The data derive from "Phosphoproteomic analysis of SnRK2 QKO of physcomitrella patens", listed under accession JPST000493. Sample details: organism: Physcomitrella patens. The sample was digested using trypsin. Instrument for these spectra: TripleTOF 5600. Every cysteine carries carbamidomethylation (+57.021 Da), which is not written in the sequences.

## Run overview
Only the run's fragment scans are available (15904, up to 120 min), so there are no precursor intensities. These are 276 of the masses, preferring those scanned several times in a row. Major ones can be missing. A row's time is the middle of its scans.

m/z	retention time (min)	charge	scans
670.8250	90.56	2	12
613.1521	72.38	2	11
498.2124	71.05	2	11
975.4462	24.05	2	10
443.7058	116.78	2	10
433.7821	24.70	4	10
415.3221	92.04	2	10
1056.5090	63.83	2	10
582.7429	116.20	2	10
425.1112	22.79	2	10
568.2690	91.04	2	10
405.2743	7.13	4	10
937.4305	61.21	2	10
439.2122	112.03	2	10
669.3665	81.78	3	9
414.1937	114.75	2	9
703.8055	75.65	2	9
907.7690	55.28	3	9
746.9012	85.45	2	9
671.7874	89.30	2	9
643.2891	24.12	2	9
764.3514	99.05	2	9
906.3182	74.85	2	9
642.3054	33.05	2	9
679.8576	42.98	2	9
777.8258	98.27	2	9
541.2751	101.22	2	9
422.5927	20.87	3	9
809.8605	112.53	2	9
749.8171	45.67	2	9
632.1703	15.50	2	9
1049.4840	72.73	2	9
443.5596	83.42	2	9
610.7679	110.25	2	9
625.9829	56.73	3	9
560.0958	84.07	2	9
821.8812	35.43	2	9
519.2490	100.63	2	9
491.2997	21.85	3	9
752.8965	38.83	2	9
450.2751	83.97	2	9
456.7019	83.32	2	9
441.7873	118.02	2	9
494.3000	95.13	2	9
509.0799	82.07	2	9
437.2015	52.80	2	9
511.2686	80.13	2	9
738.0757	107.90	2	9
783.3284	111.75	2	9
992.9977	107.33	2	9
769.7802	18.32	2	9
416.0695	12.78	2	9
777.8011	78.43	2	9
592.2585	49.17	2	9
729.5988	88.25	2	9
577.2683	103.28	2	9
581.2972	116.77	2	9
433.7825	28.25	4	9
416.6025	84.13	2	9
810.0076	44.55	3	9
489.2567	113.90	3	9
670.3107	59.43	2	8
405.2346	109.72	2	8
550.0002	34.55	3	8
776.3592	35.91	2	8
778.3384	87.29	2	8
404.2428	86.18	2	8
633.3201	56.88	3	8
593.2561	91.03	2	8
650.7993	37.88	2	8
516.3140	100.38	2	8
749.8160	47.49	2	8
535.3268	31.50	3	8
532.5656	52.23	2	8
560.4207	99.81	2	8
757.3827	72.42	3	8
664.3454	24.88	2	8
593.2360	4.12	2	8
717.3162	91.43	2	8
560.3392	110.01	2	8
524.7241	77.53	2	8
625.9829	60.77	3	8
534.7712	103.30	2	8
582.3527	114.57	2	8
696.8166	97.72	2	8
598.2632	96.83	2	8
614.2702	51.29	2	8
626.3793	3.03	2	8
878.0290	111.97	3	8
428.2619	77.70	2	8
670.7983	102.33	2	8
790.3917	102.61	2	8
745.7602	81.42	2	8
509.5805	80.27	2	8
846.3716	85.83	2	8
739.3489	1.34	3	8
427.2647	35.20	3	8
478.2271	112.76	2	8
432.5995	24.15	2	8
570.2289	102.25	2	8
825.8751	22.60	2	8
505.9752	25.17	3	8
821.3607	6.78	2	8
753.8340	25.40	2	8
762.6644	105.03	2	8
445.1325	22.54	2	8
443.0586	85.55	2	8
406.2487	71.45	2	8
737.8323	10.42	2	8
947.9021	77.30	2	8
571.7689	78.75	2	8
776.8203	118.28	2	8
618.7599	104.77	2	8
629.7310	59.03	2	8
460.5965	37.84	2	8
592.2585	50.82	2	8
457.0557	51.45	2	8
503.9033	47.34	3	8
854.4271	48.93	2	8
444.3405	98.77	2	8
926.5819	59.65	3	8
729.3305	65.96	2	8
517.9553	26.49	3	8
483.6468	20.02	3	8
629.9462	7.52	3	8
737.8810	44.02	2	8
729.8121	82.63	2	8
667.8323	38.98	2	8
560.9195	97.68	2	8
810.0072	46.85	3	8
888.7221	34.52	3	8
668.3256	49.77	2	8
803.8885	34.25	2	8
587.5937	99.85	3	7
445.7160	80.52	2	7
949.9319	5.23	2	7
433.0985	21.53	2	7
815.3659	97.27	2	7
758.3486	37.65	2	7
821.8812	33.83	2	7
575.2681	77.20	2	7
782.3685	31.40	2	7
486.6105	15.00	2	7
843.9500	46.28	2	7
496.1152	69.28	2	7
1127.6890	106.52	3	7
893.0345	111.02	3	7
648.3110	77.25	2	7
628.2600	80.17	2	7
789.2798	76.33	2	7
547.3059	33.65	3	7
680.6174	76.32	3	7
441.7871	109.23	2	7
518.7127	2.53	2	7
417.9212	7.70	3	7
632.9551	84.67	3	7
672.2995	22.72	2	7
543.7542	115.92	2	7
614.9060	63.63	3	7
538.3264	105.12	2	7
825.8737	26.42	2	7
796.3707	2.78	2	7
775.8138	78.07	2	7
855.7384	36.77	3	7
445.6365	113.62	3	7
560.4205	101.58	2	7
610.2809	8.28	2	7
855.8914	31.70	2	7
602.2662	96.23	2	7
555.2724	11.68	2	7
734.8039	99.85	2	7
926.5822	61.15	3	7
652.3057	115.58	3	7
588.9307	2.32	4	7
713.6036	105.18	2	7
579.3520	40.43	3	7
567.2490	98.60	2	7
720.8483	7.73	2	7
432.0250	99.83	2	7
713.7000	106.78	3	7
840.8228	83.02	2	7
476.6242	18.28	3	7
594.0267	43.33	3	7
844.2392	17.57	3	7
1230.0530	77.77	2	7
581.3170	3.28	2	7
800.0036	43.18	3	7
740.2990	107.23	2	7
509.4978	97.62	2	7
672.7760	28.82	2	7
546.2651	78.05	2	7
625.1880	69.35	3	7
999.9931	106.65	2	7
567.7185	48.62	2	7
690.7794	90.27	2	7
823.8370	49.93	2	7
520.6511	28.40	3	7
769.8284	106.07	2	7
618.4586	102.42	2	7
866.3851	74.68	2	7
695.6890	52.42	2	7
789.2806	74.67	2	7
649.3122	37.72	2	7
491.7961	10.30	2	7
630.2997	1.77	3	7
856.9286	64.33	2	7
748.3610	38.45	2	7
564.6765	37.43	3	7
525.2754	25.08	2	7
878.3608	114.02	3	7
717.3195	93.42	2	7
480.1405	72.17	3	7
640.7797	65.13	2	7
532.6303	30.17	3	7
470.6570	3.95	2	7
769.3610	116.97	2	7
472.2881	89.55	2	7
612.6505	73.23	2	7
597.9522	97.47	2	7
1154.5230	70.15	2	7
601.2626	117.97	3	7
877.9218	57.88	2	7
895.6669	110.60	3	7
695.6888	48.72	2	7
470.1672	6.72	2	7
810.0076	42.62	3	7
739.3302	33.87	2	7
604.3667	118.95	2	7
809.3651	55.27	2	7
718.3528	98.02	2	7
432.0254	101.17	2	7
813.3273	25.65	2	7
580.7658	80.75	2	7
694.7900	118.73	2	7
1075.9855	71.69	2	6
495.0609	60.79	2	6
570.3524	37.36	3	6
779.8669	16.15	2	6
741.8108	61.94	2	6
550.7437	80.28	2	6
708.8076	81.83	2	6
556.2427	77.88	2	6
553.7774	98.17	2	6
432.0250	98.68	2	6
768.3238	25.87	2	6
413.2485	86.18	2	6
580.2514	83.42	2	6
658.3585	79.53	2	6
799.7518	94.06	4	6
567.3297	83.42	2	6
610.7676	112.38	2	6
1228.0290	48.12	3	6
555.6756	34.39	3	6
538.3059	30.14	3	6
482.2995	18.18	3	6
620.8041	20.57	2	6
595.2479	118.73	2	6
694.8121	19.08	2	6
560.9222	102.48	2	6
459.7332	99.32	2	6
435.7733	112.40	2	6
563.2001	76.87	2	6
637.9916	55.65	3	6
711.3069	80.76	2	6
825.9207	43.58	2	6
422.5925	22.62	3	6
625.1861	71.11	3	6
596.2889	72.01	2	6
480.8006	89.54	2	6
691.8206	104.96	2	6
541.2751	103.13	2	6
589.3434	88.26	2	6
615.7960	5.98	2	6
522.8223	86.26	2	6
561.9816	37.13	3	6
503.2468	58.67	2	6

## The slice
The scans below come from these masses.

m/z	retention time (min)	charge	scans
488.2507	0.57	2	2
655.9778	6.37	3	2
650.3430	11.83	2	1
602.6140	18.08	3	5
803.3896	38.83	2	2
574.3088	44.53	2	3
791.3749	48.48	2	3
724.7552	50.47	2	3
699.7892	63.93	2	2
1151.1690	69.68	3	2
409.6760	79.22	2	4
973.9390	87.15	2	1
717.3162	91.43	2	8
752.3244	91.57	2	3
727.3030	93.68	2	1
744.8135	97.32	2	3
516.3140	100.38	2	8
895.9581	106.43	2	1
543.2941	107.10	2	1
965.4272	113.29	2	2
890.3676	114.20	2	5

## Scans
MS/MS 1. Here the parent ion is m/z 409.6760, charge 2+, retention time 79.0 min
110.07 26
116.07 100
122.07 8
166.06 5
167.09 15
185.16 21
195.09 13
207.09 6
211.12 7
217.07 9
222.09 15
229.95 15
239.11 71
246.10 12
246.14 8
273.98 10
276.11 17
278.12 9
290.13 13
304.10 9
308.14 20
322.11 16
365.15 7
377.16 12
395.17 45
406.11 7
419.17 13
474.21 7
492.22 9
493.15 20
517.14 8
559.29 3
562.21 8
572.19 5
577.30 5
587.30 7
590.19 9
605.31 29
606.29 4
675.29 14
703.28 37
Call: THS(+79.97)SPIP, probability 0.90
Peak labels:
110.07 26 imm H
116.07 100 y1
122.07 8 ?
166.06 5 ?
167.09 15 ?
185.16 21 ?
195.09 13 ?
207.09 6 ?
211.12 7 a2
217.07 9 ?
222.09 15 ?
229.95 15 ?
239.11 71 b2
246.10 12 ?
246.14 8 ?
273.98 10 ?
276.11 17 ?
278.12 9 ?
290.13 13 ?
304.10 9 ?
308.14 20 b3-98
322.11 16 ?
365.15 7 ?
377.16 12 ?
395.17 45 b4-98
406.11 7 b3
419.17 13 ?
474.21 7 ?
492.22 9 b5-98
493.15 20 b4
517.14 8 ?
559.29 3 ?
562.21 8 a5
572.19 5 b5-18
577.30 5 ?
587.30 7 ?
590.19 9 b5
605.31 29 b6-98
606.29 4 ?
675.29 14 a6
703.28 37 b6

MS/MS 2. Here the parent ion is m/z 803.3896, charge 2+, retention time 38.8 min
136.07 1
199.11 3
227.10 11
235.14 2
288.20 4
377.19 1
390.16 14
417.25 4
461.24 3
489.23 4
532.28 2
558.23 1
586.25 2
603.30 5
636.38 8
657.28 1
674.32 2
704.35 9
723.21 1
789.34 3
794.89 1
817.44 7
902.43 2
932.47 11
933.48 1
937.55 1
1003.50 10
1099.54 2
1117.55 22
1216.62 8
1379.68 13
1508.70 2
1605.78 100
Call: AHS(+79.97)LGSRLSEAELR, probability 0.50; alternatively AHSLGS(+79.97)RLSEAELR, probability 0.40
The site of the modification is ambiguous.
Peak labels, taking the likeliest candidate:
136.07 1 ?
199.11 3 ?
227.10 11 ?
235.14 2 ?
288.20 4 y2
377.19 1 ?
390.16 14 ?
417.25 4 y3
461.24 3 ?
489.23 4 ?
532.28 2 ?
558.23 1 ?
586.25 2 ?
603.30 5 ?
636.38 8 ?
657.28 1 ?
674.32 2 ?
704.35 9 y6
723.21 1 ?
789.34 3 b7
794.89 1 p-17^2
817.44 7 y7
902.43 2 b8
932.47 11 ?
933.48 1 ?
937.55 1 ?
1003.50 10 ?
1099.54 2 ?
1117.55 22 ?
1216.62 8 ?
1379.68 13 y12-18
1508.70 2 ?
1605.78 100 p

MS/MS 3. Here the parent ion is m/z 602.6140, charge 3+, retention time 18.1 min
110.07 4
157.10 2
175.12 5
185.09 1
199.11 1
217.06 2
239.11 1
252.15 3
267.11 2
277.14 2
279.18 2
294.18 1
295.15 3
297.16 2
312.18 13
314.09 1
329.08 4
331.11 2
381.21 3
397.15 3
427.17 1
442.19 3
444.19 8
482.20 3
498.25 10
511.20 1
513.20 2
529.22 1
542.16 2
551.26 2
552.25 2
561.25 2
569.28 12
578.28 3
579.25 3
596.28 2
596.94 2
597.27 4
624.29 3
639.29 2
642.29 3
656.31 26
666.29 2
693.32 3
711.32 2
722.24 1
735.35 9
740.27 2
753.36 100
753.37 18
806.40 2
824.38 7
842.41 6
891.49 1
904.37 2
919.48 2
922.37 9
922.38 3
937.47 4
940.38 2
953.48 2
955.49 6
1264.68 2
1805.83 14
Call: LNS(+79.97)M(+15.99)PTLSIPSAGEHR, probability 0.98
Peak labels:
110.07 4 imm H
157.10 2 internal PS-28
175.12 5 y1
185.09 1 internal PS
199.11 1 internal PT
217.06 2 ?
239.11 1 ?
252.15 3 ?
267.11 2 ?
277.14 2 ?
279.18 2 ?
294.18 1 ?
295.15 3 y2-17
297.16 2 b3-98
312.18 13 y2
314.09 1 ?
329.08 4 ?
331.11 2 ?
381.21 3 ?
397.15 3 ?
427.17 1 ?
442.19 3 internal PSAGE
444.19 8 b4-98
482.20 3 ?
498.25 10 y4
511.20 1 ?
513.20 2 ?
529.22 1 ?
542.16 2 b4
551.26 2 y5-18
552.25 2 y5-17
561.25 2 ?
569.28 12 y5
578.28 3 ?
579.25 3 ?
596.28 2 ?
596.94 2 p-17^3
597.27 4 ?
624.29 3 ?
639.29 2 y6-17
642.29 3 b6-98
656.31 26 y6
666.29 2 ?
693.32 3 ?
711.32 2 ?
722.24 1 b6-18
735.35 9 y7-18
740.27 2 b6
753.36 100 y7
753.37 18 ?
806.40 2 ?
824.38 7 ?
842.41 6 b8-98
891.49 1 ?
904.37 2 ?
919.48 2 ?
922.37 9 b8-18
922.38 3 ?
937.47 4 ?
940.38 2 b8
953.48 2 y9
955.49 6 b9-98
1264.68 2 y12
1805.83 14 p

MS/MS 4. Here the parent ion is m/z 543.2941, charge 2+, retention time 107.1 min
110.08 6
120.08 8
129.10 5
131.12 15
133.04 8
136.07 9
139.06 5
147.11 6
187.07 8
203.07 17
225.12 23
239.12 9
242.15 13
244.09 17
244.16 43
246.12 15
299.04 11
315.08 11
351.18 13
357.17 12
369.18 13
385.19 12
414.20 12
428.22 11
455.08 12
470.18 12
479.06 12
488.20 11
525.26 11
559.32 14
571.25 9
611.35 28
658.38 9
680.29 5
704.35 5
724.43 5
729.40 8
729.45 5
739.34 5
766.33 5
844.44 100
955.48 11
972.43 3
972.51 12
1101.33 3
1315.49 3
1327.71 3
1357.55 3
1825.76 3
Call: IQDAVDSIPK, probability 0.99
Peak labels:
110.08 6 ?
120.08 8 ?
129.10 5 y1-18
131.12 15 ?
133.04 8 ?
136.07 9 ?
139.06 5 ?
147.11 6 y1
187.07 8 ?
203.07 17 internal DS
225.12 23 b2-17
239.12 9 ?
242.15 13 b2
244.09 17 internal QD
244.16 43 y2
246.12 15 ?
299.04 11 ?
315.08 11 ?
351.18 13 ?
357.17 12 b3
369.18 13 ?
385.19 12 ?
414.20 12 internal QDAV
428.22 11 b4
455.08 12 ?
470.18 12 ?
479.06 12 ?
488.20 11 ?
525.26 11 ?
559.32 14 ?
571.25 9 ?
611.35 28 ?
658.38 9 y6
680.29 5 ?
704.35 5 ?
724.43 5 ?
729.40 8 ?
729.45 5 ?
739.34 5 ?
766.33 5 ?
844.44 100 y8
955.48 11 y9-17
972.43 3 ?
972.51 12 y9
1101.33 3 ?
1315.49 3 ?
1327.71 3 ?
1357.55 3 ?
1825.76 3 ?

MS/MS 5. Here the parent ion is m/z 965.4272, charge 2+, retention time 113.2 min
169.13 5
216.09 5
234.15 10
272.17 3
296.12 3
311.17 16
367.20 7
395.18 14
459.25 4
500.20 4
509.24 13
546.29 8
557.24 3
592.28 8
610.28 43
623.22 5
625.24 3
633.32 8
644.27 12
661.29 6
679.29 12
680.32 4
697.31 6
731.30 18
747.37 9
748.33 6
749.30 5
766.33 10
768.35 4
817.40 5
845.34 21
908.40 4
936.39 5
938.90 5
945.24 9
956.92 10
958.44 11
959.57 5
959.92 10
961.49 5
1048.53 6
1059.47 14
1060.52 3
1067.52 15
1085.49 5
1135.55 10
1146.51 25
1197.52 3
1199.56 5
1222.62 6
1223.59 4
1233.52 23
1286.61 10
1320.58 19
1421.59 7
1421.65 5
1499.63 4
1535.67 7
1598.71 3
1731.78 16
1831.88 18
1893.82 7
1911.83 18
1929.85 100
Call: (-17.03)-QSPVNTSSSTLNSSGS(+79.97)VSK, probability 0.65; alternatively (-17.03)-QSPVNTSSSTLNSS(+79.97)GSVSK, probability 0.20; alternatively (-17.03)-QSPVNTSSSTLNSSGSVS(+79.97)K, probability 0.10
The site of the modification is ambiguous.
Peak labels, taking the likeliest candidate:
169.13 5 ?
216.09 5 ?
234.15 10 y2
272.17 3 ?
296.12 3 b3
311.17 16 ?
367.20 7 ?
395.18 14 ?
459.25 4 y5-98
500.20 4 ?
509.24 13 b5
546.29 8 y6-98
557.24 3 ?
592.28 8 b6-18
610.28 43 b6
623.22 5 ?
625.24 3 ?
633.32 8 y7-98
644.27 12 y6
661.29 6 ?
679.29 12 b7-18
680.32 4 ?
697.31 6 b7
731.30 18 y7
747.37 9 y8-98
748.33 6 ?
749.30 5 ?
766.33 10 b8-18
768.35 4 y15^2
817.40 5 y17-98^2
845.34 21 y8
908.40 4 ?
936.39 5 ?
938.90 5 ?
945.24 9 ?
956.92 10 p-17^2
958.44 11 y9
959.57 5 ?
959.92 10 ?
961.49 5 y10-98
1048.53 6 y11-98
1059.47 14 y10
1060.52 3 ?
1067.52 15 b11-18
1085.49 5 b11
1135.55 10 y12-98
1146.51 25 y11
1197.52 3 ?
1199.56 5 b12
1222.62 6 ?
1223.59 4 ?
1233.52 23 y12
1286.61 10 b13
1320.58 19 y13
1421.59 7 y14
1421.65 5 ?
1499.63 4 ?
1535.67 7 y15
1598.71 3 b17-98
1731.78 16 y17
1831.88 18 ?
1893.82 7 ?
1911.83 18 ?
1929.85 100 p

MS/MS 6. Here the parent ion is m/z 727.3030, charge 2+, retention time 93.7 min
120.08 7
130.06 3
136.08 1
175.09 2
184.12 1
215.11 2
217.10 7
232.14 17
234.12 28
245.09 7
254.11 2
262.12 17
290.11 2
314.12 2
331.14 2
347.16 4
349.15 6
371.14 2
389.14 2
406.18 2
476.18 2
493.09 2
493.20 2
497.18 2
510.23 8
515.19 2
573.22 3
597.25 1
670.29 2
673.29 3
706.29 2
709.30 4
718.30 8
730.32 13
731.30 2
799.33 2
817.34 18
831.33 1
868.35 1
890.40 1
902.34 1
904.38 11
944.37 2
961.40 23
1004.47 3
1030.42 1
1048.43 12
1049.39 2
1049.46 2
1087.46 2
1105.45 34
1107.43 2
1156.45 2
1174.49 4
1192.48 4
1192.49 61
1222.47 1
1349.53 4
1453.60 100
Call: NFSGSGSSGYYDGR, probability 0.99
Peak labels:
120.08 7 imm F
130.06 3 ?
136.08 1 ?
175.09 2 ?
184.12 1 ?
215.11 2 ?
217.10 7 ?
232.14 17 y2
234.12 28 a2
245.09 7 b2-17
254.11 2 ?
262.12 17 b2
290.11 2 ?
314.12 2 ?
331.14 2 b3-18
347.16 4 y3
349.15 6 b3
371.14 2 ?
389.14 2 b4-17
406.18 2 b4
476.18 2 b5-17
493.09 2 ?
493.20 2 b5
497.18 2 ?
510.23 8 y4
515.19 2 ?
573.22 3 ?
597.25 1 ?
670.29 2 y13^2
673.29 3 y5
706.29 2 b8-18
709.30 4 ?
718.30 8 p-18^2
730.32 13 y6
731.30 2 ?
799.33 2 y7-18
817.34 18 y7
831.33 1 ?
868.35 1 ?
890.40 1 ?
902.34 1 ?
904.38 11 y8
944.37 2 b10
961.40 23 y9
1004.47 3 ?
1030.42 1 y10-18
1048.43 12 y10
1049.39 2 ?
1049.46 2 ?
1087.46 2 y11-18
1105.45 34 y11
1107.43 2 b11
1156.45 2 ?
1174.49 4 y12-18
1192.48 4 y12
1192.49 61 ?
1222.47 1 b12
1349.53 4 ?
1453.60 100 p

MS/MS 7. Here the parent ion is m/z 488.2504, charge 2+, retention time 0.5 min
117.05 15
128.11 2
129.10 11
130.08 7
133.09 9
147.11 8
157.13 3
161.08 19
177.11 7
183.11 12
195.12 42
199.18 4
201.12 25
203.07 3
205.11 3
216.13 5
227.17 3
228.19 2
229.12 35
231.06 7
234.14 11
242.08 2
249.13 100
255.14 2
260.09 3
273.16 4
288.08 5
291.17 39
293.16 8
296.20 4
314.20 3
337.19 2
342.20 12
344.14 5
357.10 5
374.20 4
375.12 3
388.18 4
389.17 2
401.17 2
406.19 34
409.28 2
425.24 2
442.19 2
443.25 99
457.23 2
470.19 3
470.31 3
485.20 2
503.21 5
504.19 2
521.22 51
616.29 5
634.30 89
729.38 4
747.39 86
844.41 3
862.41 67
Call: LDILDDGSK, probability 0.90
Peak labels:
117.05 15 ?
128.11 2 ?
129.10 11 y1-18
130.08 7 y1-17
133.09 9 ?
147.11 8 y1
157.13 3 ?
161.08 19 ?
177.11 7 ?
183.11 12 ?
195.12 42 ?
199.18 4 internal IL-28
201.12 25 a2
203.07 3 internal DD-28
205.11 3 ?
216.13 5 y2-18
227.17 3 internal IL
228.19 2 ?
229.12 35 b2
231.06 7 internal DD
234.14 11 y2
242.08 2 internal DGS-18
249.13 100 ?
255.14 2 ?
260.09 3 internal DGS
273.16 4 y3-18
288.08 5 internal DDG
291.17 39 y3
293.16 8 ?
296.20 4 ?
314.20 3 a3
337.19 2 ?
342.20 12 b3
344.14 5 internal LDD
357.10 5 ?
374.20 4 y7^2
375.12 3 internal DDGS
388.18 4 y4-18
389.17 2 y4-17
401.17 2 internal LDDG
406.19 34 y4
409.28 2 ?
425.24 2 ?
442.19 2 ?
443.25 99 ?
457.23 2 internal DILD
470.19 3 ?
470.31 3 ?
485.20 2 ?
503.21 5 y5-18
504.19 2 y5-17
521.22 51 y5
616.29 5 y6-18
634.30 89 y6
729.38 4 y7-18
747.39 86 y7
844.41 3 y8-18
862.41 67 y8

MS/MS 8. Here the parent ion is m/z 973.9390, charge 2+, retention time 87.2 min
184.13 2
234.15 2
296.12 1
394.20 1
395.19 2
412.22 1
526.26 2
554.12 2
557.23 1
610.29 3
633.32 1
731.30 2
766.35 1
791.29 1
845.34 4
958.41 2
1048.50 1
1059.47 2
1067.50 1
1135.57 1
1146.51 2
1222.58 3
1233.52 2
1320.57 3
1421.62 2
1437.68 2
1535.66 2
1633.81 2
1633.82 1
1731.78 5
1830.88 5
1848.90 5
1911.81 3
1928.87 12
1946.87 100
Call: QSPVNTSSSTLNSSGS(+79.97)VSK, probability 0.70; alternatively QSPVNTSSSTLNSSGSVS(+79.97)K, probability 0.10; alternatively QSPVNTSSSTLNSS(+79.97)GSVSK, probability 0.05; alternatively QSPVNTSSSTLNS(+79.97)SGSVSK, probability 0.05
The site of the modification is ambiguous.
Peak labels, taking the likeliest candidate:
184.13 2 ?
234.15 2 y2
296.12 1 b3-17
394.20 1 b4-18
395.19 2 b4-17
412.22 1 b4
526.26 2 b5
554.12 2 ?
557.23 1 y5
610.29 3 b6-17
633.32 1 y7-98
731.30 2 y7
766.35 1 ?
791.29 1 ?
845.34 4 y8
958.41 2 y9
1048.50 1 ?
1059.47 2 y10
1067.50 1 ?
1135.57 1 y12-98
1146.51 2 y11
1222.58 3 y13-98
1233.52 2 y12
1320.57 3 y13
1421.62 2 y14
1437.68 2 y15-98
1535.66 2 y15
1633.81 2 y17-98
1633.82 1 ?
1731.78 5 y17
1830.88 5 ?
1848.90 5 ?
1911.81 3 ?
1928.87 12 ?
1946.87 100 p

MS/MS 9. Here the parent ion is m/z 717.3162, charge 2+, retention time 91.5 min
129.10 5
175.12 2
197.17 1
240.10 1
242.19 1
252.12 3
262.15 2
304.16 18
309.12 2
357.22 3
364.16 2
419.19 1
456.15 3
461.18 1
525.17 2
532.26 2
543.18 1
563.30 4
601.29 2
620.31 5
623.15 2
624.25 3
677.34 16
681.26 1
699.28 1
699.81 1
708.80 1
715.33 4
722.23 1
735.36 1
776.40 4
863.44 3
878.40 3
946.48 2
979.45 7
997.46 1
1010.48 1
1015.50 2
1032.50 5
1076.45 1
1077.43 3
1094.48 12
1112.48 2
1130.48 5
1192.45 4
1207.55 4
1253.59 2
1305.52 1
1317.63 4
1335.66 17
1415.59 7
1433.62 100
Call: KIDTYNS(+79.97)LDER, probability 0.99
Peak labels:
129.10 5 ?
175.12 2 y1
197.17 1 ?
240.10 1 ?
242.19 1 b2
252.12 3 ?
262.15 2 ?
304.16 18 y2
309.12 2 ?
357.22 3 b3
364.16 2 ?
419.19 1 y3
456.15 3 ?
461.18 1 ?
525.17 2 ?
532.26 2 ?
543.18 1 ?
563.30 4 ?
601.29 2 y5-98
620.31 5 ?
623.15 2 ?
624.25 3 ?
677.34 16 ?
681.26 1 y5-18
699.28 1 y5
699.81 1 ?
708.80 1 p-17^2
715.33 4 y6-98
722.23 1 ?
735.36 1 b6
776.40 4 ?
863.44 3 ?
878.40 3 y7-98
946.48 2 ?
979.45 7 y8-98
997.46 1 ?
1010.48 1 ?
1015.50 2 ?
1032.50 5 b9-98
1076.45 1 ?
1077.43 3 y8
1094.48 12 y9-98
1112.48 2 b9-18
1130.48 5 b9
1192.45 4 y9
1207.55 4 y10-98
1253.59 2 ?
1305.52 1 y10
1317.63 4 ?
1335.66 17 ?
1415.59 7 ?
1433.62 100 ?

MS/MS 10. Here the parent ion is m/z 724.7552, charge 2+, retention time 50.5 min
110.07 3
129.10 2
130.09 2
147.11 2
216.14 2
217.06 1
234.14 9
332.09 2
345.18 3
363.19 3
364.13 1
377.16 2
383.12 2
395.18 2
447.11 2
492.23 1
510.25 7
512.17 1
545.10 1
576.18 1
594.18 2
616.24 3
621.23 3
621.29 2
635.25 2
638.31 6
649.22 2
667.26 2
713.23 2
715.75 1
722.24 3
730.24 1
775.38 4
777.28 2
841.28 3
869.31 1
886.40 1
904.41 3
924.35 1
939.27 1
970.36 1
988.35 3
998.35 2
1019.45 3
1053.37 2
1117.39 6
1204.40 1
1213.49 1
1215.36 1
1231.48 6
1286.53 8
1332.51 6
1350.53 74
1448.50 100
Call: M(+15.99)S(+79.97)DDEHQFESK, probability 0.99
Peak labels:
110.07 3 imm H
129.10 2 ?
130.09 2 y1-17
147.11 2 y1
216.14 2 y2-18
217.06 1 b2-98
234.14 9 y2
332.09 2 b3-98
345.18 3 y3-18
363.19 3 y3
364.13 1 ?
377.16 2 ?
383.12 2 ?
395.18 2 ?
447.11 2 b4-98
492.23 1 ?
510.25 7 y4
512.17 1 ?
545.10 1 b4
576.18 1 ?
594.18 2 ?
616.24 3 ?
621.23 3 ?
621.29 2 y5-17
635.25 2 ?
638.31 6 y5
649.22 2 ?
667.26 2 ?
713.23 2 ?
715.75 1 p-18^2
722.24 3 ?
730.24 1 ?
775.38 4 y6
777.28 2 ?
841.28 3 b7-98
869.31 1 ?
886.40 1 y7-18
904.41 3 y7
924.35 1 ?
939.27 1 b7
970.36 1 ?
988.35 3 b8-98
998.35 2 ?
1019.45 3 y8
1053.37 2 ?
1117.39 6 b9-98
1204.40 1 b10-98
1213.49 1 ?
1215.36 1 b9
1231.48 6 ?
1286.53 8 ?
1332.51 6 ?
1350.53 74 ?
1448.50 100 p

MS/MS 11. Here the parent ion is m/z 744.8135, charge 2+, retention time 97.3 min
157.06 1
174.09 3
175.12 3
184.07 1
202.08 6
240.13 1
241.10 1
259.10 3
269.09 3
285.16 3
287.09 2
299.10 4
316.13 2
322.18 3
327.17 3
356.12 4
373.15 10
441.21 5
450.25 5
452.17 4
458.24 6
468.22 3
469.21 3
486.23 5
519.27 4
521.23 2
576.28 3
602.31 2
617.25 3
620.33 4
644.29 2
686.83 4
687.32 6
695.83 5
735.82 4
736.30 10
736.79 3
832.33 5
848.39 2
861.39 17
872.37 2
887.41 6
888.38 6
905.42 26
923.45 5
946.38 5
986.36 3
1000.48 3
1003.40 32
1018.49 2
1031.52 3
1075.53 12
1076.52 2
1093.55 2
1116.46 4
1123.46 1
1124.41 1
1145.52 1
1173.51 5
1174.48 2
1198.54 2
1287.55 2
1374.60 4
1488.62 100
Call: NSNGIGNNTS(+79.97)GAFR, probability 0.98
Peak labels:
157.06 1 ?
174.09 3 a2
175.12 3 y1
184.07 1 b2-18
202.08 6 b2
240.13 1 ?
241.10 1 ?
259.10 3 internal SNG
269.09 3 ?
285.16 3 ?
287.09 2 ?
299.10 4 b3-17
316.13 2 b3
322.18 3 y2
327.17 3 ?
356.12 4 b4-17
373.15 10 b4
441.21 5 ?
450.25 5 y4
452.17 4 ?
458.24 6 a5
468.22 3 b5-18
469.21 3 b5-17
486.23 5 b5
519.27 4 y5-98
521.23 2 ?
576.28 3 ?
602.31 2 ?
617.25 3 y5
620.33 4 y6-98
644.29 2 y12^2
686.83 4 ?
687.32 6 ?
695.83 5 p-98^2
735.82 4 p-18^2
736.30 10 p-17^2
736.79 3 ?
832.33 5 y7
848.39 2 y8-98
861.39 17 ?
872.37 2 ?
887.41 6 ?
888.38 6 ?
905.42 26 y9-98
923.45 5 ?
946.38 5 y8
986.36 3 y9-17
1000.48 3 ?
1003.40 32 y9
1018.49 2 ?
1031.52 3 ?
1075.53 12 y11-98
1076.52 2 ?
1093.55 2 ?
1116.46 4 ?
1123.46 1 ?
1124.41 1 ?
1145.52 1 ?
1173.51 5 y11
1174.48 2 ?
1198.54 2 ?
1287.55 2 y12
1374.60 4 y13
1488.62 100 p

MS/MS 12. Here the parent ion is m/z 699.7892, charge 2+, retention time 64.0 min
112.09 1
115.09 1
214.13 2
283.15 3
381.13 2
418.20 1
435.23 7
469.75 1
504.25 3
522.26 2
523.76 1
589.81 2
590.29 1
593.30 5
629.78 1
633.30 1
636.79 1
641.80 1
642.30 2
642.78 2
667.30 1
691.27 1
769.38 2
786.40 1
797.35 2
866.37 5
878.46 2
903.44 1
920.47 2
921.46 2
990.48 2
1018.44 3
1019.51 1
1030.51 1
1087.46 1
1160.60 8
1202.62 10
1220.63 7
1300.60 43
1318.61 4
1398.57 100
Call: GRS(+79.97)PRYS(+79.97)PYR, probability 0.90
Peak labels:
112.09 1 ?
115.09 1 ?
214.13 2 b2
283.15 3 b3-98
381.13 2 b3
418.20 1 ?
435.23 7 y3
469.75 1 ?
504.25 3 y4-98
522.26 2 ?
523.76 1 ?
589.81 2 ?
590.29 1 ?
593.30 5 ?
629.78 1 ?
633.30 1 ?
636.79 1 ?
641.80 1 ?
642.30 2 ?
642.78 2 ?
667.30 1 ?
691.27 1 p-17^2
769.38 2 ?
786.40 1 ?
797.35 2 b6
866.37 5 b7-98
878.46 2 ?
903.44 1 ?
920.47 2 y7-98
921.46 2 ?
990.48 2 ?
1018.44 3 y7
1019.51 1 ?
1030.51 1 ?
1087.46 1 y8-98
1160.60 8 ?
1202.62 10 ?
1220.63 7 ?
1300.60 43 ?
1318.61 4 ?
1398.57 100 p

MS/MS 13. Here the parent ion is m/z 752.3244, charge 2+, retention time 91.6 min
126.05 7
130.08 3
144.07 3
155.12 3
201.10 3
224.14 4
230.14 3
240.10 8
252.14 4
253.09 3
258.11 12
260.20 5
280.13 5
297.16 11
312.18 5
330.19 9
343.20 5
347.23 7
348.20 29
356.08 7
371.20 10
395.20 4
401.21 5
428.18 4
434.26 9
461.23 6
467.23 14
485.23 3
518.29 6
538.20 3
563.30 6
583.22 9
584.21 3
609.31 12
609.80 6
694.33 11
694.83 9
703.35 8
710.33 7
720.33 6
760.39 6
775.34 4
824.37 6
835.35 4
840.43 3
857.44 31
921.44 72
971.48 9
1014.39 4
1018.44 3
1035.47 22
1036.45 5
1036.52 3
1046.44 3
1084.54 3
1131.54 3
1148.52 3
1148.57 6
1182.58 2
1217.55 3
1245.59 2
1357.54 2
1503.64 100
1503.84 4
Call: TS(+79.97)SLNPNM(+15.99)ESSLK, probability 0.35; alternatively TSS(+79.97)LNPNM(+15.99)ESSLK, probability 0.30; alternatively T(+79.97)SSLNPNM(+15.99)ESSLK, probability 0.30
The site of the modification is ambiguous.
Peak labels, taking the likeliest candidate:
126.05 7 ?
130.08 3 ?
144.07 3 ?
155.12 3 ?
201.10 3 ?
224.14 4 ?
230.14 3 ?
240.10 8 ?
252.14 4 ?
253.09 3 ?
258.11 12 b3-98
260.20 5 y2
280.13 5 ?
297.16 11 ?
312.18 5 ?
330.19 9 ?
343.20 5 ?
347.23 7 y3
348.20 29 ?
356.08 7 b3
371.20 10 b4-98
395.20 4 ?
401.21 5 ?
428.18 4 ?
434.26 9 y4
461.23 6 y8^2
467.23 14 ?
485.23 3 ?
518.29 6 ?
538.20 3 ?
563.30 6 y5
583.22 9 b5
584.21 3 ?
609.31 12 ?
609.80 6 y11-17^2
694.33 11 ?
694.83 9 ?
703.35 8 p-98^2
710.33 7 y6
720.33 6 ?
760.39 6 ?
775.34 4 ?
824.37 6 y7
835.35 4 ?
840.43 3 ?
857.44 31 y8-64
921.44 72 y8
971.48 9 y9-64
1014.39 4 ?
1018.44 3 y9-17
1035.47 22 y9
1036.45 5 ?
1036.52 3 ?
1046.44 3 ?
1084.54 3 ?
1131.54 3 y10-17
1148.52 3 ?
1148.57 6 y10
1182.58 2 ?
1217.55 3 ?
1245.59 2 ?
1357.54 2 b12
1503.64 100 p
1503.84 4 ?

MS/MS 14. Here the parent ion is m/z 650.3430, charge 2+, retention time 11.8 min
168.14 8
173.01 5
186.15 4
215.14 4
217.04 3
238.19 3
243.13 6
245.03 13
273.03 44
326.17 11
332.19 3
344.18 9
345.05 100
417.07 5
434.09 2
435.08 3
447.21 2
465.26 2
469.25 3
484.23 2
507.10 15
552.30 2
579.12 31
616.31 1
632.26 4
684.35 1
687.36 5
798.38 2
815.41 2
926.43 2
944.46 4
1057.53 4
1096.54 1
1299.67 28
Call: LELEQAFHQGK, probability 0.90
Peak labels:
168.14 8 ?
173.01 5 ?
186.15 4 ?
215.14 4 a2
217.04 3 ?
238.19 3 ?
243.13 6 b2
245.03 13 ?
273.03 44 ?
326.17 11 ?
332.19 3 y3
344.18 9 y6^2
345.05 100 ?
417.07 5 ?
434.09 2 ?
435.08 3 ?
447.21 2 ?
465.26 2 ?
469.25 3 y4
484.23 2 ?
507.10 15 ?
552.30 2 ?
579.12 31 ?
616.31 1 y5
632.26 4 ?
684.35 1 b6
687.36 5 y6
798.38 2 y7-17
815.41 2 y7
926.43 2 y8-18
944.46 4 y8
1057.53 4 y9
1096.54 1 b9
1299.67 28 p

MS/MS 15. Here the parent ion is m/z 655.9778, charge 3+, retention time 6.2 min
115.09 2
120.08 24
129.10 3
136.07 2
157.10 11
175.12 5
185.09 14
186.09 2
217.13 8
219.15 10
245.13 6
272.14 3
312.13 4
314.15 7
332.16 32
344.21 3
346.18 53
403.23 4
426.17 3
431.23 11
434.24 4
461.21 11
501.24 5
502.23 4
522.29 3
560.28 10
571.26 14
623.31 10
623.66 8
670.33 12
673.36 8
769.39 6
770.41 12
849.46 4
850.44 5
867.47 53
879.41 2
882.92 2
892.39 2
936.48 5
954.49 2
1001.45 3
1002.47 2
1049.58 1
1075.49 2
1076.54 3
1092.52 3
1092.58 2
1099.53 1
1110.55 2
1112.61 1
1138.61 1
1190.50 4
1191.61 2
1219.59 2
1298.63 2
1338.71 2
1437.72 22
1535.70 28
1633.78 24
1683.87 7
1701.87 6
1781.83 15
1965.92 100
Call: SPFVSNGSRS(+79.97)PPLVDGNR, probability 0.40; alternatively SPFVS(+79.97)NGSRSPPLVDGNR, probability 0.35; alternatively SPFVSNGS(+79.97)RSPPLVDGNR, probability 0.20
The site of the modification is ambiguous.
Peak labels, taking the likeliest candidate:
115.09 2 ?
120.08 24 imm F
129.10 3 ?
136.07 2 ?
157.10 11 a2
175.12 5 y1
185.09 14 b2
186.09 2 ?
217.13 8 internal PF-28
219.15 10 ?
245.13 6 internal PF
272.14 3 y2-17
312.13 4 ?
314.15 7 b3-18
332.16 32 b3
344.21 3 ?
346.18 53 y3
403.23 4 a4
426.17 3 ?
431.23 11 b4
434.24 4 y8^2
461.21 11 y4
501.24 5 b10-98^2
502.23 4 ?
522.29 3 internal PPLVD
560.28 10 y5
571.26 14 ?
623.31 10 p-98^3
623.66 8 ?
670.33 12 ?
673.36 8 y6
769.39 6 ?
770.41 12 y7
849.46 4 y8-18
850.44 5 y8-17
867.47 53 y8
879.41 2 ?
882.92 2 ?
892.39 2 ?
936.48 5 y9-98
954.49 2 ?
1001.45 3 ?
1002.47 2 ?
1049.58 1 ?
1075.49 2 ?
1076.54 3 ?
1092.52 3 ?
1092.58 2 y10-98
1099.53 1 ?
1110.55 2 ?
1112.61 1 ?
1138.61 1 ?
1190.50 4 ?
1191.61 2 ?
1219.59 2 ?
1298.63 2 ?
1338.71 2 ?
1437.72 22 y14-98
1535.70 28 y14
1633.78 24 ?
1683.87 7 y16-98
1701.87 6 ?
1781.83 15 y16
1965.92 100 p

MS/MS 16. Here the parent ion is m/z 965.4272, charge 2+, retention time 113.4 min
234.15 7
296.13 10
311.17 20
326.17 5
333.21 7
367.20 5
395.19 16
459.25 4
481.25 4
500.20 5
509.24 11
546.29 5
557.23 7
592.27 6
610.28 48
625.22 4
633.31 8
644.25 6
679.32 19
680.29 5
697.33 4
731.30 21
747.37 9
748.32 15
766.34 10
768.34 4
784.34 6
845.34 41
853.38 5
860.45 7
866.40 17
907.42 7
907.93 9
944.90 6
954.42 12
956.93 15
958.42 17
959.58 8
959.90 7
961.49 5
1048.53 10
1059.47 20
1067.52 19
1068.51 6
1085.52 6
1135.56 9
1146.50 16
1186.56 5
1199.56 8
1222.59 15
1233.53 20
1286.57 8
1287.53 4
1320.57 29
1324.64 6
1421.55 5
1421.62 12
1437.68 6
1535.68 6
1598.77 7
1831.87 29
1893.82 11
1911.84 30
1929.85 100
Call: (-17.03)-QSPVNTSSSTLNSSGS(+79.97)VSK, probability 0.95
Peak labels:
234.15 7 y2
296.13 10 b3
311.17 20 internal PVN
326.17 5 ?
333.21 7 y3
367.20 5 a4
395.19 16 b4
459.25 4 y5-98
481.25 4 y10-98^2
500.20 5 ?
509.24 11 b5
546.29 5 y6-98
557.23 7 y5
592.27 6 b6-18
610.28 48 b6
625.22 4 ?
633.31 8 y7-98
644.25 6 y6
679.32 19 b7-18
680.29 5 b7-17
697.33 4 b7
731.30 21 y7
747.37 9 y8-98
748.32 15 ?
766.34 10 b8-18
768.34 4 y15^2
784.34 6 b8
845.34 41 y8
853.38 5 b9-18
860.45 7 y9-98
866.40 17 y17^2
907.42 7 ?
907.93 9 ?
944.90 6 ?
954.42 12 b10-18
956.93 15 p-17^2
958.42 17 y9
959.58 8 ?
959.90 7 ?
961.49 5 y10-98
1048.53 10 y11-98
1059.47 20 y10
1067.52 19 b11-18
1068.51 6 ?
1085.52 6 b11
1135.56 9 y12-98
1146.50 16 y11
1186.56 5 ?
1199.56 8 b12
1222.59 15 y13-98
1233.53 20 y12
1286.57 8 b13
1287.53 4 ?
1320.57 29 y13
1324.64 6 ?
1421.55 5 ?
1421.62 12 y14
1437.68 6 y15-98
1535.68 6 y15
1598.77 7 ?
1831.87 29 ?
1893.82 11 ?
1911.84 30 ?
1929.85 100 p

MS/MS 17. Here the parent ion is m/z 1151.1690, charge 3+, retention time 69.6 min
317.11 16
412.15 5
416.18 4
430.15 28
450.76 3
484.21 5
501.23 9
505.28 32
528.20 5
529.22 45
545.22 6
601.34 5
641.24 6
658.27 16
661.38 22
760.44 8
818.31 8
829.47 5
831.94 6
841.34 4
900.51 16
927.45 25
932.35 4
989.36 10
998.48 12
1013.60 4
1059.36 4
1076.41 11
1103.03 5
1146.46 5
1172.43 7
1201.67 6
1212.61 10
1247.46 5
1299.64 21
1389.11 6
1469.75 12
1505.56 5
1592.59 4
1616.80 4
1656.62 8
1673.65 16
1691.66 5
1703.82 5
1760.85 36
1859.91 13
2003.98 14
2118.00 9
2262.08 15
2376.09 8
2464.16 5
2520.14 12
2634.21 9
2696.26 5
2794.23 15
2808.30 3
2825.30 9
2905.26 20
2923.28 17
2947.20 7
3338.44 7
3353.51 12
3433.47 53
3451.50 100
Call: (+42.01)-ASDNVECNGSNGSNGSVGSM(+15.99)GLSTLAS(+79.97)VRPNFK, probability 0.99
Peak labels:
317.11 16 internal SDN
412.15 5 b4-18
416.18 4 ?
430.15 28 b4
450.76 3 y8-98^2
484.21 5 ?
501.23 9 a5
505.28 32 y4
528.20 5 ?
529.22 45 b5
545.22 6 ?
601.34 5 y11-98^2
641.24 6 b6-17
658.27 16 b6
661.38 22 y5
760.44 8 y6
818.31 8 b7
829.47 5 y7-98
831.94 6 y16-98^2
841.34 4 ?
900.51 16 y8-98
927.45 25 y7
932.35 4 b8
989.36 10 b9
998.48 12 y8
1013.60 4 y9-98
1059.36 4 b10-17
1076.41 11 b10
1103.03 5 y21^2
1146.46 5 ?
1172.43 7 b11-18
1201.67 6 y11-98
1212.61 10 y10
1247.46 5 b12
1299.64 21 y11
1389.11 6 y27-17^2
1469.75 12 y13
1505.56 5 b15
1592.59 4 b16
1616.80 4 y14
1656.62 8 ?
1673.65 16 b17-18
1691.66 5 b17
1703.82 5 y15
1760.85 36 y16
1859.91 13 y17
2003.98 14 y19
2118.00 9 y20
2262.08 15 y22
2376.09 8 y23
2464.16 5 ?
2520.14 12 y25
2634.21 9 y26
2696.26 5 y27-98
2794.23 15 y27
2808.30 3 ?
2825.30 9 y28-98
2905.26 20 y28-18
2923.28 17 y28
2947.20 7 b29
3338.44 7 y32
3353.51 12 ?
3433.47 53 ?
3451.50 100 p

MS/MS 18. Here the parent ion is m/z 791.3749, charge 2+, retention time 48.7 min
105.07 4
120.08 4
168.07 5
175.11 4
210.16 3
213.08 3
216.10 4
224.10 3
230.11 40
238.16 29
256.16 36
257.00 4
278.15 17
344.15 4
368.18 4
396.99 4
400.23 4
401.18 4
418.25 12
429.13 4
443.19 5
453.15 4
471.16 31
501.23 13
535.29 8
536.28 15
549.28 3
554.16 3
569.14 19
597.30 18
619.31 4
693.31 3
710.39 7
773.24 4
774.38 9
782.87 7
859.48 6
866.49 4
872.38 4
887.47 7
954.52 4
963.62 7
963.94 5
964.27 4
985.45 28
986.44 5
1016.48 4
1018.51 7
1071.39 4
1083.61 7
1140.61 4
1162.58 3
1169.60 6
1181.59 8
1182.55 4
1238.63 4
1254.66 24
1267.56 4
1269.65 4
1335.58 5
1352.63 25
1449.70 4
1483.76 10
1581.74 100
Call: SQVS(+79.97)FSRLPVGNPN, probability 0.90; alternatively SQVSFS(+79.97)RLPVGNPN, probability 0.10
The site of the modification is ambiguous.
Peak labels, taking the likeliest candidate:
105.07 4 ?
120.08 4 imm F
168.07 5 ?
175.11 4 ?
210.16 3 ?
213.08 3 y2-17
216.10 4 b2
224.10 3 ?
230.11 40 y2
238.16 29 ?
256.16 36 ?
257.00 4 ?
278.15 17 ?
344.15 4 y3
368.18 4 ?
396.99 4 ?
400.23 4 ?
401.18 4 y4
418.25 12 ?
429.13 4 ?
443.19 5 ?
453.15 4 ?
471.16 31 ?
501.23 13 ?
535.29 8 ?
536.28 15 ?
549.28 3 ?
554.16 3 ?
569.14 19 ?
597.30 18 y6
619.31 4 ?
693.31 3 ?
710.39 7 y7
773.24 4 ?
774.38 9 b7-98
782.87 7 p-17^2
859.48 6 ?
866.49 4 y8
872.38 4 b7
887.47 7 b8-98
954.52 4 ?
963.62 7 ?
963.94 5 ?
964.27 4 ?
985.45 28 b8
986.44 5 ?
1016.48 4 ?
1018.51 7 ?
1071.39 4 ?
1083.61 7 b10-98
1140.61 4 b11-98
1162.58 3 ?
1169.60 6 y11-98
1181.59 8 b10
1182.55 4 ?
1238.63 4 ?
1254.66 24 b12-98
1267.56 4 ?
1269.65 4 ?
1335.58 5 b12-17
1352.63 25 b12
1449.70 4 b13
1483.76 10 ?
1581.74 100 p

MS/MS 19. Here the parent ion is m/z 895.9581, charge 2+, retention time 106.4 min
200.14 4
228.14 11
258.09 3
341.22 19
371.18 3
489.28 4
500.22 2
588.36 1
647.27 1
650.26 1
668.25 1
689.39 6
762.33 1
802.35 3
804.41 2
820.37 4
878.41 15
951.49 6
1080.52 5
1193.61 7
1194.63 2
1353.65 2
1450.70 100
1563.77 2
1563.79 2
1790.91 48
Call: NLIPCIEFDTVGAVSR, probability 0.99
Peak labels:
200.14 4 a2
228.14 11 b2
258.09 3 ?
341.22 19 b3
371.18 3 internal IPC
489.28 4 y5
500.22 2 ?
588.36 1 y6
647.27 1 ?
650.26 1 ?
668.25 1 ?
689.39 6 y7
762.33 1 ?
802.35 3 ?
804.41 2 y8
820.37 4 ?
878.41 15 ?
951.49 6 y9
1080.52 5 y10
1193.61 7 y11
1194.63 2 ?
1353.65 2 y12
1450.70 100 y13
1563.77 2 ?
1563.79 2 y14
1790.91 48 p

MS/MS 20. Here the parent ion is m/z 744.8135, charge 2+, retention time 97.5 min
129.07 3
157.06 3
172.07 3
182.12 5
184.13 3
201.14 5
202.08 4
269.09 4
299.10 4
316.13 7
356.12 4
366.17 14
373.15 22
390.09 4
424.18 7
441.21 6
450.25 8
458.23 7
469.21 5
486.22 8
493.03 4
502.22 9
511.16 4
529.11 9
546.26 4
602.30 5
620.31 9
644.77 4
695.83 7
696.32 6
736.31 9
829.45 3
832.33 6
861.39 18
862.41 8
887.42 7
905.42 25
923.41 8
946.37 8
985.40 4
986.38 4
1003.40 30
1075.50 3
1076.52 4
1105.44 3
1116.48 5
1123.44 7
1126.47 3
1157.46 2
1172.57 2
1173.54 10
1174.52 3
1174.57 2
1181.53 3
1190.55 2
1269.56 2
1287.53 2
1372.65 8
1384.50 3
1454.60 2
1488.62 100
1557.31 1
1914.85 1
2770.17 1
The same precursor as scan 11 and at about the same time. The peaks in common include scan 11's b3, b4, b5, y4, y7, y8, y9 and y12.
Call: NSNGIGNNTS(+79.97)GAFR, probability 0.70; alternatively NSNGIGNNT(+79.97)SGAFR, probability 0.25
The site of the modification is ambiguous.
Peak labels, taking the likeliest candidate:
129.07 3 ?
157.06 3 ?
172.07 3 ?
182.12 5 ?
184.13 3 ?
201.14 5 ?
202.08 4 b2
269.09 4 ?
299.10 4 b3-17
316.13 7 b3
356.12 4 b4-17
366.17 14 ?
373.15 22 b4
390.09 4 ?
424.18 7 ?
441.21 6 ?
450.25 8 y4
458.23 7 ?
469.21 5 b5-17
486.22 8 b5
493.03 4 ?
502.22 9 ?
511.16 4 ?
529.11 9 ?
546.26 4 ?
602.30 5 ?
620.31 9 y6-98
644.77 4 ?
695.83 7 p-98^2
696.32 6 ?
736.31 9 p-17^2
829.45 3 ?
832.33 6 y7
861.39 18 ?
862.41 8 ?
887.42 7 ?
905.42 25 y9-98
923.41 8 ?
946.37 8 y8
985.40 4 y9-18
986.38 4 y9-17
1003.40 30 y9
1075.50 3 ?
1076.52 4 ?
1105.44 3 ?
1116.48 5 y10
1123.44 7 ?
1126.47 3 ?
1157.46 2 ?
1172.57 2 ?
1173.54 10 ?
1174.52 3 ?
1174.57 2 ?
1181.53 3 ?
1190.55 2 ?
1269.56 2 y12-18
1287.53 2 y12
1372.65 8 ?
1384.50 3 ?
1454.60 2 ?
1488.62 100 p
1557.31 1 ?
1914.85 1 ?
2770.17 1 ?

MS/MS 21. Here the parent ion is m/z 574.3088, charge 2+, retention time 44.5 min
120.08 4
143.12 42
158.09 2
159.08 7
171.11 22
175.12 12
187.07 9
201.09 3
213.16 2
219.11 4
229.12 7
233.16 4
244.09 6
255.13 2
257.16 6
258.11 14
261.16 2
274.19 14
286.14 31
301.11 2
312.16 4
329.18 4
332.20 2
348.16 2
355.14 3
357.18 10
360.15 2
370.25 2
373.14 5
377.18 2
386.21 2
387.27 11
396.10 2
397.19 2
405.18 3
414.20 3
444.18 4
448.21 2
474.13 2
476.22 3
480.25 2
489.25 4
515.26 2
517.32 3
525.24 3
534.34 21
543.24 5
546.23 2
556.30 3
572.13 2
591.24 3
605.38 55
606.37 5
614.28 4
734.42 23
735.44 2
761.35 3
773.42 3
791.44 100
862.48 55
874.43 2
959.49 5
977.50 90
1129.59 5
Call: GLDAGEAFIVR, probability 0.99
Peak labels:
120.08 4 imm F
143.12 42 a2
158.09 2 y1-17
159.08 7 internal DA-28
171.11 22 b2
175.12 12 y1
187.07 9 internal DA
201.09 3 ?
213.16 2 ?
219.11 4 internal AF
229.12 7 internal LD
233.16 4 internal FI-28
244.09 6 internal DAG
255.13 2 ?
257.16 6 y2-17
258.11 14 internal AGE
261.16 2 internal FI
274.19 14 y2
286.14 31 b3
301.11 2 ?
312.16 4 ?
329.18 4 a4
332.20 2 internal AFI
348.16 2 internal EAF
355.14 3 ?
357.18 10 b4
360.15 2 ?
370.25 2 y3-17
373.14 5 internal DAGE
377.18 2 ?
386.21 2 ?
387.27 11 y3
396.10 2 ?
397.19 2 ?
405.18 3 internal GEAF
414.20 3 ?
444.18 4 ?
448.21 2 ?
474.13 2 ?
476.22 3 ?
480.25 2 y9-18^2
489.25 4 y9^2
515.26 2 ?
517.32 3 ?
525.24 3 b6-18
534.34 21 y4
543.24 5 b6
546.23 2 ?
556.30 3 ?
572.13 2 ?
591.24 3 ?
605.38 55 y5
606.37 5 ?
614.28 4 b7
734.42 23 y6
735.44 2 ?
761.35 3 b8
773.42 3 ?
791.44 100 y7
862.48 55 y8
874.43 2 b9
959.49 5 y9-18
977.50 90 y9
1129.59 5 ?

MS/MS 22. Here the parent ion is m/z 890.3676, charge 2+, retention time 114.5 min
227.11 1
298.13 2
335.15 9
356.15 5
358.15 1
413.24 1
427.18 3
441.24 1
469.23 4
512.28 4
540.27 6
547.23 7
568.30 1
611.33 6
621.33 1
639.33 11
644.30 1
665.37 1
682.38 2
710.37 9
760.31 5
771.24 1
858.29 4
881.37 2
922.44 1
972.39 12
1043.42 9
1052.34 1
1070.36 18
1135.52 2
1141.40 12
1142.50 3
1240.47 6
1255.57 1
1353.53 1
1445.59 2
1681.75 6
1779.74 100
Call: APEELVAPDSGS(+79.97)PDCR, probability 0.95
Peak labels:
227.11 1 ?
298.13 2 ?
335.15 9 y2
356.15 5 internal PEE
358.15 1 ?
413.24 1 internal ELVA
427.18 3 b4
441.24 1 ?
469.23 4 internal PEEL
512.28 4 ?
540.27 6 b5
547.23 7 y4
568.30 1 internal PEELV
611.33 6 ?
621.33 1 b6-18
639.33 11 b6
644.30 1 ?
665.37 1 ?
682.38 2 ?
710.37 9 b7
760.31 5 y7-98
771.24 1 y6
858.29 4 y7
881.37 2 p-18^2
922.44 1 b9
972.39 12 y9-98
1043.42 9 y10-98
1052.34 1 y9-18
1070.36 18 y9
1135.52 2 b12-98
1141.40 12 y10
1142.50 3 y11-98
1240.47 6 y11
1255.57 1 y12-98
1353.53 1 y12
1445.59 2 b14
1681.75 6 ?
1779.74 100 p

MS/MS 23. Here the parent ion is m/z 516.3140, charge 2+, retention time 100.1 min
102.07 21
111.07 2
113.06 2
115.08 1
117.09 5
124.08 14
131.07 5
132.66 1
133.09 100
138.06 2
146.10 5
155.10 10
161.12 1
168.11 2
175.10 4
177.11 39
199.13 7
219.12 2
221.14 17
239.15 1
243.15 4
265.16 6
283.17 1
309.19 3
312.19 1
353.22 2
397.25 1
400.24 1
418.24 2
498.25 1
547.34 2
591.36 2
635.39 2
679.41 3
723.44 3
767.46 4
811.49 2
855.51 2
Call: no confident match

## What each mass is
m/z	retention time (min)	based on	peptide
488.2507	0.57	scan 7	LDILDDGSK
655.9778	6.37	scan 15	SPFVSNGSRS(+79.97)PPLVDGNR (site uncertain)
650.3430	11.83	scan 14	LELEQAFHQGK
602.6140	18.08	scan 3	LNS(+79.97)M(+15.99)PTLSIPSAGEHR
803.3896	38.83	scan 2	AHS(+79.97)LGSRLSEAELR (site uncertain)
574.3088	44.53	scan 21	GLDAGEAFIVR
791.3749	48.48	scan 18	SQVS(+79.97)FSRLPVGNPN (site uncertain)
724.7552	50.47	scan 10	M(+15.99)S(+79.97)DDEHQFESK
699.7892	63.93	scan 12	GRS(+79.97)PRYS(+79.97)PYR
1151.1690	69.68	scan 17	(+42.01)-ASDNVECNGSNGSNGSVGSM(+15.99)GLSTLAS(+79.97)VRPNFK
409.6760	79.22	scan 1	THS(+79.97)SPIP
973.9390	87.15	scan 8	QSPVNTSSSTLNSSGS(+79.97)VSK (site uncertain)
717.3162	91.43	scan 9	KIDTYNS(+79.97)LDER
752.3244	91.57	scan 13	TS(+79.97)SLNPNM(+15.99)ESSLK (site uncertain)
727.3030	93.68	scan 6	NFSGSGSSGYYDGR
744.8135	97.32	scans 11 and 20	NSNGIGNNTS(+79.97)GAFR
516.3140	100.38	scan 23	unlabelled
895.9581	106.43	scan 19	NLIPCIEFDTVGAVSR
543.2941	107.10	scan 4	IQDAVDSIPK
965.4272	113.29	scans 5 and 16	(-17.03)-QSPVNTSSSTLNSSGS(+79.97)VSK
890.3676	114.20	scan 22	APEELVAPDSGS(+79.97)PDCR